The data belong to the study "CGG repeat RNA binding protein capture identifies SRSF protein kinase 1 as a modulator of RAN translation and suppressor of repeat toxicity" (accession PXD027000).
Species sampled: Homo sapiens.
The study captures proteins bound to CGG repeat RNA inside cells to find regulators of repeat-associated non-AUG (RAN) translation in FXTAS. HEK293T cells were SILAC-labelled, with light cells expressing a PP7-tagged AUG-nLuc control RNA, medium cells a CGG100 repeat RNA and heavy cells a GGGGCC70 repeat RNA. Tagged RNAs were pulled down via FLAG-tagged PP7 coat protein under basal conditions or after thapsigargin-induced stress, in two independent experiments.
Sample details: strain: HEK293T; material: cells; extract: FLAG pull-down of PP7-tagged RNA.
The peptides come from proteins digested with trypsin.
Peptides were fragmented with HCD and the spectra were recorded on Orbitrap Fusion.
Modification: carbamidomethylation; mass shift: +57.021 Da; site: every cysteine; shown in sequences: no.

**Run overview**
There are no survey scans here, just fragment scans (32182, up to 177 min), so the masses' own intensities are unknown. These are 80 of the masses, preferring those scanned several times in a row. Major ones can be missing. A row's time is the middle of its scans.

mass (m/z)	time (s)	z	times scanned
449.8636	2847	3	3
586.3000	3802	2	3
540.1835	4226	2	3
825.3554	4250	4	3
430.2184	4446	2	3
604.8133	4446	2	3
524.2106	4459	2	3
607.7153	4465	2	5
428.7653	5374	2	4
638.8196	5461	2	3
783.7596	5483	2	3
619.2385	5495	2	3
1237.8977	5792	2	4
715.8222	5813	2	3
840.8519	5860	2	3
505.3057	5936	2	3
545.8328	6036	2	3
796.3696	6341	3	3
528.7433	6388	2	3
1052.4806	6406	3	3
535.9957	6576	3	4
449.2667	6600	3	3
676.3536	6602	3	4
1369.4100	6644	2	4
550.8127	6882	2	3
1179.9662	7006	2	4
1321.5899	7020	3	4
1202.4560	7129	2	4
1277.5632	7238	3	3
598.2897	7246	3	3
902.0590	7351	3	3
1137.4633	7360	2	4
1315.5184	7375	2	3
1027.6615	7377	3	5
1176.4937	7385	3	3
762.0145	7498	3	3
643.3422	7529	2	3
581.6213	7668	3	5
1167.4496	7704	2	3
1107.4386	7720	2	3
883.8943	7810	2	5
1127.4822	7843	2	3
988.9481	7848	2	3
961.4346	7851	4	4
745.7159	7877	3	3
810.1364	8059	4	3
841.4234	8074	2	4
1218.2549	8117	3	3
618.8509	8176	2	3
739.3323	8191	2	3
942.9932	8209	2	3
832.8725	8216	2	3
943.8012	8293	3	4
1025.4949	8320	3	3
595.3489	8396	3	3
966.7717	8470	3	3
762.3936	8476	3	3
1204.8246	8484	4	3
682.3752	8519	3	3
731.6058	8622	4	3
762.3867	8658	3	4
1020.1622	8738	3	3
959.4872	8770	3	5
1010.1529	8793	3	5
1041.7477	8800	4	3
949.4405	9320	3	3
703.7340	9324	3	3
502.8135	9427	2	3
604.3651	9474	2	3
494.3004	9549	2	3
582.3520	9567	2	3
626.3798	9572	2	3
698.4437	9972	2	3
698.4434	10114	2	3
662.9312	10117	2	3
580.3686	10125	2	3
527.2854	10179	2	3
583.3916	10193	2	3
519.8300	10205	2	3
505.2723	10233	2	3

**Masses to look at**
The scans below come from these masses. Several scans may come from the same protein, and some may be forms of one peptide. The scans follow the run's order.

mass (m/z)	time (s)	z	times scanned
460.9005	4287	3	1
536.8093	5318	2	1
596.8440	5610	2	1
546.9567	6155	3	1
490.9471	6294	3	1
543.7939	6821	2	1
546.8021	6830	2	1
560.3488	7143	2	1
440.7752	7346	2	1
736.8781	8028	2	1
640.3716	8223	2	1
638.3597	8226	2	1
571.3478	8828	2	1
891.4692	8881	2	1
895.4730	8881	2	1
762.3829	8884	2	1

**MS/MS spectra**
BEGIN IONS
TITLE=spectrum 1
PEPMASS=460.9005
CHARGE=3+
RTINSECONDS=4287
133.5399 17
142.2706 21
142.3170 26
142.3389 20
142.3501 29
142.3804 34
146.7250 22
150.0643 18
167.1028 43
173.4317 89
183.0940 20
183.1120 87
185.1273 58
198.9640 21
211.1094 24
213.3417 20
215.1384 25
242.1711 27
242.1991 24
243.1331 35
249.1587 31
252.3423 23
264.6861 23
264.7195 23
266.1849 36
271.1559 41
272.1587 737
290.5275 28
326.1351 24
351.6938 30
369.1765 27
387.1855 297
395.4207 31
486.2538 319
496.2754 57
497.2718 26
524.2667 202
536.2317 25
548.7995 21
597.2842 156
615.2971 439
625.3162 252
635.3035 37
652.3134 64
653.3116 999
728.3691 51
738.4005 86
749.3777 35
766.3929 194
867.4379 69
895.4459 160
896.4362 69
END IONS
Peptide: VR[Label:13C(6)15N(4)]EEEIEVDSR[Label:13C(6)15N(4)] - near certain
Source protein: Nucleolar and coiled-body phosphoprotein 1 (NOLC1, Q14978)
Labelled peaks: y1 at 185.13 | internal EI-CO at 215.14 | internal EI at 243.13 | b2-NH3 at 249.16 | b2 at 266.18 | y2 at 272.16 | y3-H2O at 369.18 | y3 at 387.19 | y4 at 486.25 | a4 at 496.28 | b4 at 524.27 | y5-H2O at 597.28 | y5 at 615.30 | a5 at 625.32 | b5-H2O at 635.30 | b5 at 653.31 | a6 at 738.40 | b6-NH3 at 749.38 | b6 at 766.39 | a7 at 867.44 | b7 at 895.45

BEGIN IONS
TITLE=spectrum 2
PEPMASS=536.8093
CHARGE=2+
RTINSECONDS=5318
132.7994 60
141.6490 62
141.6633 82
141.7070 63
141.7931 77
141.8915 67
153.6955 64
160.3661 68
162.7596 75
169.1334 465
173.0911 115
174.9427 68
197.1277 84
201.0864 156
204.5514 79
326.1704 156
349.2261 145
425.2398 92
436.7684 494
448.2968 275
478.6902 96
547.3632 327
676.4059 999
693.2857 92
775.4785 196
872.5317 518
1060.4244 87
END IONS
Peptide: AEPVEVVAPR[Label:13C(6)] - near certain
Source protein: Poly [ADP-ribose] polymerase 1 (PARP1, P09874)
Labelled peaks: internal PV-CO at 169.13 | a2 at 173.09 | internal PV at 197.13 | b2 at 201.09 | internal EPV at 326.17 | y3 at 349.23 | internal PVEV at 425.24 | y8++ at 436.77 | y4 at 448.30 | y5 at 547.36 | y6 at 676.41 | y7 at 775.48 | y8 at 872.53

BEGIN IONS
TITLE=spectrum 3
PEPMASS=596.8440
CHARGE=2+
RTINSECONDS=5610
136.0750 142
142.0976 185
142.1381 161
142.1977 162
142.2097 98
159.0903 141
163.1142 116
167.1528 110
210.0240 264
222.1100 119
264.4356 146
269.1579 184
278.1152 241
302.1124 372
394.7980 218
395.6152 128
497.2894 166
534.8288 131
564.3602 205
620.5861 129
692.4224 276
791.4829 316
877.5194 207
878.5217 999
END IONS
Peptide: GGSISVQVNSIK[Label:2H(4)] - very likely
Source protein: Nucleolar and coiled-body phosphoprotein 1 (NOLC1, Q14978)
Labelled peaks: y5 at 564.36 | y6 at 692.42 | y7 at 791.48 | y8 at 878.52

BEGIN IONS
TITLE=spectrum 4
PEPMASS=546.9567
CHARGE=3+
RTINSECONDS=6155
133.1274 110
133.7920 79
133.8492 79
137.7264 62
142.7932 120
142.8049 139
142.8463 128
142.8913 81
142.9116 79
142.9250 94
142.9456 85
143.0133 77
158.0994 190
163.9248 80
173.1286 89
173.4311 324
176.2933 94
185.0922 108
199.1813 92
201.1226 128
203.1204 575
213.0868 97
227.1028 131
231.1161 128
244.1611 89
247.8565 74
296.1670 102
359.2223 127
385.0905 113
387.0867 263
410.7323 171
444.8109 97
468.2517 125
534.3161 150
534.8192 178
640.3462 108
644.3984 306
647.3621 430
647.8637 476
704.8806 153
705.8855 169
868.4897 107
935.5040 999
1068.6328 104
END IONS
Peptide: MVDPEK[Label:2H(4)]PQLGMIDR[Label:13C(6)] - likely
Source protein: Poly [ADP-ribose] polymerase 1 (PARP1, P09874), if the peptide is right
Labelled peaks: a2 at 203.12 | b2 at 231.12 | y2 at 296.17 | internal PEK[Label:2H(4)] at 359.22 | y8++ at 468.25 | y9++ at 534.32 | y9++ iso1 at 534.82 | internal PQLGMI at 640.35 | y11++ at 647.36 | y11++ iso1 at 647.86 | y12++ at 704.88 | y8 at 935.50

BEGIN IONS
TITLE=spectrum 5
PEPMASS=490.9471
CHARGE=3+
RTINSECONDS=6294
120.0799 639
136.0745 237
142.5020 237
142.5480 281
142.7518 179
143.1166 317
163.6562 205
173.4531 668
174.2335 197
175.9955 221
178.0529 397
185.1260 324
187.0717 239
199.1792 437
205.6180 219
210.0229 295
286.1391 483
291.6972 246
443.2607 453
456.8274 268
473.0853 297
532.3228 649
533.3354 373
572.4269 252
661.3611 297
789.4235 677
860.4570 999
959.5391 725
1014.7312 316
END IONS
Peptide: ILDAVVAQEPLHR[Label:13C(6)15N(4)] - near certain
Source protein: 116 kDa U5 small nuclear ribonucleoprotein component (EFTUD2, Q15029)
Labelled peaks: y1 at 185.13 | a2 at 199.18 | internal DAV at 286.14 | y4 at 532.32 | y5 at 661.36 | y6 at 789.42 | y7 at 860.46 | y8 at 959.54

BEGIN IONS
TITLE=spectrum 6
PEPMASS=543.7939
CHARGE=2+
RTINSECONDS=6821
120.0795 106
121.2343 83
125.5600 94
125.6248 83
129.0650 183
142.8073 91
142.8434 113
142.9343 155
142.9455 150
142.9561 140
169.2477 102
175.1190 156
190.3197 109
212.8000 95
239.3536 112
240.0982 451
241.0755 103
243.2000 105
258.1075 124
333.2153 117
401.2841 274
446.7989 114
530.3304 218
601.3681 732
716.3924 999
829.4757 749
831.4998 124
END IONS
Peptide: EQLDAELLR - near certain
Source protein: DNA-directed RNA polymerase I subunit RPA43 (POLR1F, Q3B726)
Labelled peaks: y1 at 175.12 | b2-H2O at 240.10 | b2 at 258.11 | y3 at 401.28 | y4 at 530.33 | y5 at 601.37 | y6 at 716.39 | y7 at 829.48

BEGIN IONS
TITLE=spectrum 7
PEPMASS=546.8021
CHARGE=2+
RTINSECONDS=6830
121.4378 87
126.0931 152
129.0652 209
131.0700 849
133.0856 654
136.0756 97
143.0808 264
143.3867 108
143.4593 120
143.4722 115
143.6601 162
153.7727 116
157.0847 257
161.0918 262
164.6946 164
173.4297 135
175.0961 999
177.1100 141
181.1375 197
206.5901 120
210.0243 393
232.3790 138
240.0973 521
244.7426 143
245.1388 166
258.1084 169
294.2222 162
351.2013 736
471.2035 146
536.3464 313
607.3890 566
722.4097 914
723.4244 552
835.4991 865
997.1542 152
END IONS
Relative to scan 6, this peptide measures about 6.02 Da heavier. Shared peaks include that scan's b2. Shifted by that mass: that scan's y1 to 181.14, y4 to 536.35, y5 to 607.39, y6 to 722.41, y7 to 835.50.
Peptide: EQLDAELLR[Label:13C(6)] - near certain
Source protein: DNA-directed RNA polymerase I subunit RPA43 (POLR1F, Q3B726)
Labelled peaks: y1 at 181.14 | b2-H2O at 240.10 | b2 at 258.11 | y2 at 294.22 | y4 at 536.35 | y5 at 607.39 | y6 at 722.41 | y7 at 835.50

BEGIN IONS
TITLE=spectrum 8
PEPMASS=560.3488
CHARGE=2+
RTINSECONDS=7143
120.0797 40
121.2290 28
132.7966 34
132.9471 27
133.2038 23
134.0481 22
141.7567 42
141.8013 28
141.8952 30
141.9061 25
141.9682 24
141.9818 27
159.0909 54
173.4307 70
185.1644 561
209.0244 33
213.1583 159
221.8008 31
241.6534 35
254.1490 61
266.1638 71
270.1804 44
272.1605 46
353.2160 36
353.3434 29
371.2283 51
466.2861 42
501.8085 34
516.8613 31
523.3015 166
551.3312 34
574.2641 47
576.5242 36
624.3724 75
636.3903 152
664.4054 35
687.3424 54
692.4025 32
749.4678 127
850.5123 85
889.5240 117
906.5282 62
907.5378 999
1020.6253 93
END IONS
Peptide: VIGTLLGTVDK[Label:2H(4)] - near certain
Source protein: Eukaryotic translation initiation factor 3 subunit F (EIF3F, O00303)
Labelled peaks: a2 at 185.16 | b2 at 213.16 | internal IGT-H2O at 254.15 | y2 at 266.16 | b3 at 270.18 | internal IGT at 272.16 | b4-H2O at 353.22 | b4 at 371.23 | y4 at 466.29 | y10-H2O++ at 501.81 | y5 at 523.30 | y6 at 636.39 | y7 at 749.47 | y8 at 850.51 | y9-H2O at 889.52 | y9 at 907.54 | y10 at 1020.63

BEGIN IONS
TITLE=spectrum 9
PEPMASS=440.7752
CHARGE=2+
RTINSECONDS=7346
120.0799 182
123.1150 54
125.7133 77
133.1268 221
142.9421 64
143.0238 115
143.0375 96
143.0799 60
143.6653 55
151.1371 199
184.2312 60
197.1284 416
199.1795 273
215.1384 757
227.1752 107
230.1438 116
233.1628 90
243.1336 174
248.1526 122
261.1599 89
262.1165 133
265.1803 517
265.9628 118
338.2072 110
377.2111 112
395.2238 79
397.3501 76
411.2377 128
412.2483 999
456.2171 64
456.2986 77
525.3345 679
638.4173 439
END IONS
Peptide: ELLIFNK[Label:2H(4)] - near certain
Source protein: Poly [ADP-ribose] polymerase 1 (PARP1, P09874)
Labelled peaks: Imm-F at 120.08 | y1-H2O at 133.13 | y1 at 151.14 | internal LL-CO at 199.18 | a2 at 215.14 | internal LL at 227.18 | internal IF-CO at 233.16 | b2 at 243.13 | y2-NH3 at 248.15 | internal IF at 261.16 | internal FN at 262.12 | y2 at 265.18 | b3-H2O at 338.21 | y3-NH3 at 395.22 | y3 at 412.25 | y4 at 525.33 | y5 at 638.42

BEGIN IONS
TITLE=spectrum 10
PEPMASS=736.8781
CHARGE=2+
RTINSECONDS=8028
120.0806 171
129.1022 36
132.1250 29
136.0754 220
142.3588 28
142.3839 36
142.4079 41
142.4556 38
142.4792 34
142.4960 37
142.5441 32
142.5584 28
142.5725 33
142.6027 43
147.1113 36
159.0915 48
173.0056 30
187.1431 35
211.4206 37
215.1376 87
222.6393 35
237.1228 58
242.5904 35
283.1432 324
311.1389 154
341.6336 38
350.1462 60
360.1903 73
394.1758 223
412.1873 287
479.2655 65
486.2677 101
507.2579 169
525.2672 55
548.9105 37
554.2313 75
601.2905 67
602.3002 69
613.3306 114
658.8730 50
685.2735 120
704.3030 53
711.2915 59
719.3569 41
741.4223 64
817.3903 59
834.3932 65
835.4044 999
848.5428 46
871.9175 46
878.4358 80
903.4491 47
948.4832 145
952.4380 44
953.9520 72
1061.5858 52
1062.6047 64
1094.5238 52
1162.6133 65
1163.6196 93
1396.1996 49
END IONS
Peptide: FYTLIPHDFGMK[Label:2H(4)] - near certain
Source protein: Poly [ADP-ribose] polymerase 1 (PARP1, P09874)
Labelled peaks: Imm-F at 120.08 | Imm-Y at 136.08 | internal TL-CO at 187.14 | internal TL at 215.14 | a2 at 283.14 | b2 at 311.14 | internal PHD at 350.15 | b3-H2O at 394.18 | b3 at 412.19 | y4 at 486.27 | b4-H2O at 507.26 | b4 at 525.27 | internal PHDFG at 554.23 | y5 at 601.29 | internal PHDFGM at 685.27 | y7-H2O at 817.39 | y7 at 835.40 | y8 at 948.48 | y9 at 1061.59 | y10 at 1162.61

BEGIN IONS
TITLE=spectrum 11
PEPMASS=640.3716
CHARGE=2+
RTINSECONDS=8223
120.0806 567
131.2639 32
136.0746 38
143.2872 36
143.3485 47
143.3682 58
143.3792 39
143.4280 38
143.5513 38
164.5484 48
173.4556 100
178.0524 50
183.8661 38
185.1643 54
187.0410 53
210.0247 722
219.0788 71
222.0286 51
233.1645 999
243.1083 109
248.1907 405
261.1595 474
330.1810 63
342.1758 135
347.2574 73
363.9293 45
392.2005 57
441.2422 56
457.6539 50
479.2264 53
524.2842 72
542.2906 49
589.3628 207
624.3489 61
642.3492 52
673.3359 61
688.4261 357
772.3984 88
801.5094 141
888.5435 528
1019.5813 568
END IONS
Peptide: FLMSLVNQVPK[Label:2H(4)] - near certain
Source protein: Eukaryotic translation initiation factor 3 subunit F (EIF3F, O00303)
Labelled peaks: Imm-F at 120.08 | internal MS at 219.08 | a2 at 233.16 | internal NQ at 243.11 | y2 at 248.19 | b2 at 261.16 | internal VNQ at 342.18 | y3 at 347.26 | b3 at 392.20 | internal VNQV at 441.24 | b4 at 479.23 | y5 at 589.36 | y6 at 688.43 | y7 at 801.51 | y8 at 888.54 | y9 at 1019.58

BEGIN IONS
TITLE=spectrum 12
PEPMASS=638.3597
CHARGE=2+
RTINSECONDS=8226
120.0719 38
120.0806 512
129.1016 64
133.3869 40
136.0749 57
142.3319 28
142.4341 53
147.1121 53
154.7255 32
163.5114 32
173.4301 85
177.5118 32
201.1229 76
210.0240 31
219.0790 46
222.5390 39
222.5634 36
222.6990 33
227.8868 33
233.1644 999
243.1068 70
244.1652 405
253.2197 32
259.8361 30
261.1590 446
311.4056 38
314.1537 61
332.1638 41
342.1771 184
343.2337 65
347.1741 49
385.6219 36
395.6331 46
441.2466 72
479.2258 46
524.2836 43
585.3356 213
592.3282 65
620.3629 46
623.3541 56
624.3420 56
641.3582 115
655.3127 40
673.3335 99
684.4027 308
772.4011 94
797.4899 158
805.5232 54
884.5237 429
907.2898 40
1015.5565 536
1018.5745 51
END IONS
Compared with scan 11, this peptide measures about 4.02 Da lighter. Recurring here: that scan's b2 and b4. Moved by the same mass: scan 11's y2 to 244.17, y3 to 343.23, y5 to 585.34, y6 to 684.40, y7 to 797.49.
Peptide: FLMSLVNQVPK - near certain
Source protein: Eukaryotic translation initiation factor 3 subunit F (EIF3F, O00303)
Labelled peaks: Imm-F at 120.08 | y1-H2O at 129.10 | y1 at 147.11 | internal SL at 201.12 | internal MS at 219.08 | a2 at 233.16 | internal NQ at 243.11 | y2 at 244.17 | b2 at 261.16 | internal LMS-H2O at 314.15 | internal LMS at 332.16 | internal VNQ at 342.18 | y3 at 343.23 | internal VNQV at 441.25 | b4 at 479.23 | y5 at 585.34 | y6 at 684.40 | y7 at 797.49 | y8 at 884.52 | y9 at 1015.56

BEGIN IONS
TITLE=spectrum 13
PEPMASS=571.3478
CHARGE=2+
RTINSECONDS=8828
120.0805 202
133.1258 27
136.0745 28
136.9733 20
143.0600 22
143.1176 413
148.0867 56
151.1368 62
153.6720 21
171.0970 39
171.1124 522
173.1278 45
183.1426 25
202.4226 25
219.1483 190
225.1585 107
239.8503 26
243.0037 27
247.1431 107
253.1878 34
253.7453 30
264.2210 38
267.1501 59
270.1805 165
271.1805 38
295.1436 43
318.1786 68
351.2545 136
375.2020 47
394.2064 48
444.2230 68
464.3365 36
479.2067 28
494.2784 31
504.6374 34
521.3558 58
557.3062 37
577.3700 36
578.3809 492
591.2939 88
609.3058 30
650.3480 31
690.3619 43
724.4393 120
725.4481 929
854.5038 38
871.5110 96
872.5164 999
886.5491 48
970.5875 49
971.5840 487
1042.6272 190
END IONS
Peptide: VAVFFGGLSIK[Label:2H(4)] - near certain
Source protein: Spliceosome RNA helicase DDX39B (DDX39B, Q13838)
Labelled peaks: Imm-F at 120.08 | y1-H2O at 133.13 | a2 at 143.12 | y1 at 151.14 | b2 at 171.11 | internal VF-CO at 219.15 | internal VF at 247.14 | y2 at 264.22 | internal FF-CO at 267.15 | b3 at 270.18 | internal FF at 295.14 | internal AVF at 318.18 | y3 at 351.25 | internal FGGL at 375.20 | y4 at 464.34 | y5 at 521.36 | y6 at 578.38 | y7 at 725.45 | y8-H2O at 854.50 | y8 at 872.52 | y9 at 971.58 | y10 at 1042.63

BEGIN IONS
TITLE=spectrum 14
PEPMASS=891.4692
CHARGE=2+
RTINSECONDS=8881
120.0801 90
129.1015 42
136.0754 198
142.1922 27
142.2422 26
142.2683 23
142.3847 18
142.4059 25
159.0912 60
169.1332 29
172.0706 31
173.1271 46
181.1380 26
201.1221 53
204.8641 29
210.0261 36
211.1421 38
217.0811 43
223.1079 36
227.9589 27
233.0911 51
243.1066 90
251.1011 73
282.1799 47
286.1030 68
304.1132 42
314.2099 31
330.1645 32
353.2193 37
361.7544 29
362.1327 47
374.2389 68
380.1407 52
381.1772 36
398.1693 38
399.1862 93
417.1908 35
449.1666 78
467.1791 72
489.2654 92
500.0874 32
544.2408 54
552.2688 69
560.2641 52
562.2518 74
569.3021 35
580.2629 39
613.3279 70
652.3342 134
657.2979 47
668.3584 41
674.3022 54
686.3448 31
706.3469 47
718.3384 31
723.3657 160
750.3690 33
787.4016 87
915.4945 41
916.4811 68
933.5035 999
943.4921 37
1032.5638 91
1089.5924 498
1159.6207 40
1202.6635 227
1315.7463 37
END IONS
Peptide: YSESLLGVPIAYDNIK - near certain
Source protein: DNA-directed RNA polymerase I subunit RPA43 (POLR1F, Q3B726)
Labelled peaks: y1-H2O at 129.10 | Imm-Y at 136.08 | internal SL-CO at 173.13 | internal SL at 201.12 | internal PI at 211.14 | internal SE at 217.08 | a2 at 223.11 | b2-H2O at 233.09 | b2 at 251.10 | internal PIA at 282.18 | internal SES-H2O at 286.10 | internal SES at 304.11 | internal ESL at 330.16 | b3-H2O at 362.13 | y3 at 374.24 | b3 at 380.14 | b4-H2O at 449.17 | b4 at 467.18 | y4 at 489.27 | a5 at 552.27 | b5-H2O at 562.25 | b5 at 580.26 | y5 at 652.33 | y6-NH3 at 706.35 | y6 at 723.37 | b7 at 750.37 | y8-H2O at 915.49 | y8-NH3 at 916.48 | y8 at 933.50 | y9 at 1032.56 | y10 at 1089.59 | y11 at 1202.66 | y12 at 1315.75

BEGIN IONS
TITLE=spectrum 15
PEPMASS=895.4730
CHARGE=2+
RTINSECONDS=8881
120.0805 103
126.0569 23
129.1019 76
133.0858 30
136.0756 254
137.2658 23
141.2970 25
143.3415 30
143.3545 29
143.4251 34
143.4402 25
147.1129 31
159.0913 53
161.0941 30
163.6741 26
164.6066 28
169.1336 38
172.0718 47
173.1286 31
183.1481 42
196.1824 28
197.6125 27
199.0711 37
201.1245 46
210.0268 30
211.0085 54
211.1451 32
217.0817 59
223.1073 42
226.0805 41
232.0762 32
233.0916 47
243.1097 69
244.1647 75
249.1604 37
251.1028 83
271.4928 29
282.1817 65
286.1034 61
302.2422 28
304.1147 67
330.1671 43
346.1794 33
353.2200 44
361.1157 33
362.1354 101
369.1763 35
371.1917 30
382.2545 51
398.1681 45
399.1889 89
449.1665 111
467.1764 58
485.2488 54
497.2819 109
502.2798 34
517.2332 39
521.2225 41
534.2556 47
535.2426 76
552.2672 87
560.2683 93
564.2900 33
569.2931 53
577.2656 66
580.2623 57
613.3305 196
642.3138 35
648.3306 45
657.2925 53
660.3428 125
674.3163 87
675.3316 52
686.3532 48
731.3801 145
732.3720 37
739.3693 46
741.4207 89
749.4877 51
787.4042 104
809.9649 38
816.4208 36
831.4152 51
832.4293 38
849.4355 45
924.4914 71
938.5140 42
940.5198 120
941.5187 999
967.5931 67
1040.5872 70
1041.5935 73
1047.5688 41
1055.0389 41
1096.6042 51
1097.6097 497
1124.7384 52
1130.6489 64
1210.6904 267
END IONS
Compared with scan 14, this peptide measures about 8.01 Da heavier. The peaks in common include that scan's b2, b4 and b5. Shifted by that mass: scan 14's y3 to 382.25, y4 to 497.28, y5 to 660.34, y6 to 731.38, y8 to 941.52.
Peptide: YSESLLGVPIAYDNIK[Label:13C(6)15N(2)] - near certain
Source protein: DNA-directed RNA polymerase I subunit RPA43 (POLR1F, Q3B726)
Labelled peaks: Imm-Y at 136.08 | internal SL-CO at 173.13 | internal PI-CO at 183.15 | internal SE-H2O at 199.07 | internal SL at 201.12 | internal PI at 211.15 | internal SE at 217.08 | a2 at 223.11 | b2-H2O at 233.09 | b2 at 251.10 | internal PIA at 282.18 | internal SES-H2O at 286.10 | internal SES at 304.11 | internal ESL at 330.17 | b3-H2O at 362.14 | y3 at 382.25 | b4-H2O at 449.17 | b4 at 467.18 | y4 at 497.28 | a5 at 552.27 | internal PIAYD at 560.27 | b5 at 580.26 | y5 at 660.34 | internal PIAYDN at 674.32 | b6-H2O at 675.33 | y6 at 731.38 | b8 at 849.44 | y8-NH3 at 924.49 | y8 at 941.52 | y9 at 1040.59 | y9 iso1 at 1041.59 | y10 at 1097.61 | y11 at 1210.69

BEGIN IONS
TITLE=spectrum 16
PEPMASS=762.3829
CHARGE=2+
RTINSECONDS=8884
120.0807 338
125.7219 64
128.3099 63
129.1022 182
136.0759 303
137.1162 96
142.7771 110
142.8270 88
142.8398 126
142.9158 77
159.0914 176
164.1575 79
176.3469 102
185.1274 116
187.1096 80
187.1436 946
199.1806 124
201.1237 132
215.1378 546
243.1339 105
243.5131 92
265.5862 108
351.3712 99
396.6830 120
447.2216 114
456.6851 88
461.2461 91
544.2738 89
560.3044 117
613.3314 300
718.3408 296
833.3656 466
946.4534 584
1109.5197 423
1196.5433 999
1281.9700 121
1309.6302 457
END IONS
Peptide: TIISYIDEQFER[Label:13C(6)15N(4)] - near certain
Source protein: Septin-2 (SEPTIN2, Q15019)
Labelled peaks: Imm-F at 120.08 | Imm-Y at 136.08 | y1 at 185.13 | a2 at 187.14 | internal IS at 201.12 | b2 at 215.14 | b5-H2O at 560.30 | y5 at 718.34 | y6 at 833.37 | y7 at 946.45 | y8 at 1109.52 | y9 at 1196.54 | y10 at 1309.63

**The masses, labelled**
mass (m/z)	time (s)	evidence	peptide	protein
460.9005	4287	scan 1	VR[Label:13C(6)15N(4)]EEEIEVDSR[Label:13C(6)15N(4)]	NOLC1
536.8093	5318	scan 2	AEPVEVVAPR[Label:13C(6)]	PARP1
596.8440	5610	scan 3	GGSISVQVNSIK[Label:2H(4)]	NOLC1
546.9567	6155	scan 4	MVDPEK[Label:2H(4)]PQLGMIDR[Label:13C(6)] (uncertain)	PARP1, if the peptide is right
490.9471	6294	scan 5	ILDAVVAQEPLHR[Label:13C(6)15N(4)]	EFTUD2
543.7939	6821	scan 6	EQLDAELLR	POLR1F
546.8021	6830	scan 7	EQLDAELLR[Label:13C(6)]	POLR1F
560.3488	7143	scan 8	VIGTLLGTVDK[Label:2H(4)]	EIF3F
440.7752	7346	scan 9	ELLIFNK[Label:2H(4)]	PARP1
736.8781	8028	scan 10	FYTLIPHDFGMK[Label:2H(4)]	PARP1
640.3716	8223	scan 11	FLMSLVNQVPK[Label:2H(4)]	EIF3F
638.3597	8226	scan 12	FLMSLVNQVPK	EIF3F
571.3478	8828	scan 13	VAVFFGGLSIK[Label:2H(4)]	DDX39B
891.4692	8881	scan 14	YSESLLGVPIAYDNIK	POLR1F
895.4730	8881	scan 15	YSESLLGVPIAYDNIK[Label:13C(6)15N(2)]	POLR1F
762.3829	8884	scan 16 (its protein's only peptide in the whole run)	TIISYIDEQFER[Label:13C(6)15N(4)]	SEPTIN2 (rests on one peptide)

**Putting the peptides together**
- Scans 1 and 3: 2 peptides of Nucleolar and coiled-body phosphoprotein 1 (NOLC1, Q14978). These scans cover residues 628-638 and 684-695 of its 699 residues.
- Scans 2, 9 and 10: 3 peptides of Poly [ADP-ribose] polymerase 1 (PARP1, P09874). These scans cover residues 263-269, 487-496 and 736-747 of its 1014 residues. Scan 4 may belong here too.
- Scans 6, 7, 14 and 15: 2 peptides of DNA-directed RNA polymerase I subunit RPA43 (POLR1F, Q3B726). These scans cover residues 73-97 of its 338 residues.
- Scans 8, 11 and 12: 2 peptides of Eukaryotic translation initiation factor 3 subunit F (EIF3F, O00303). These scans cover residues 116-126 and 307-317 of its 357 residues.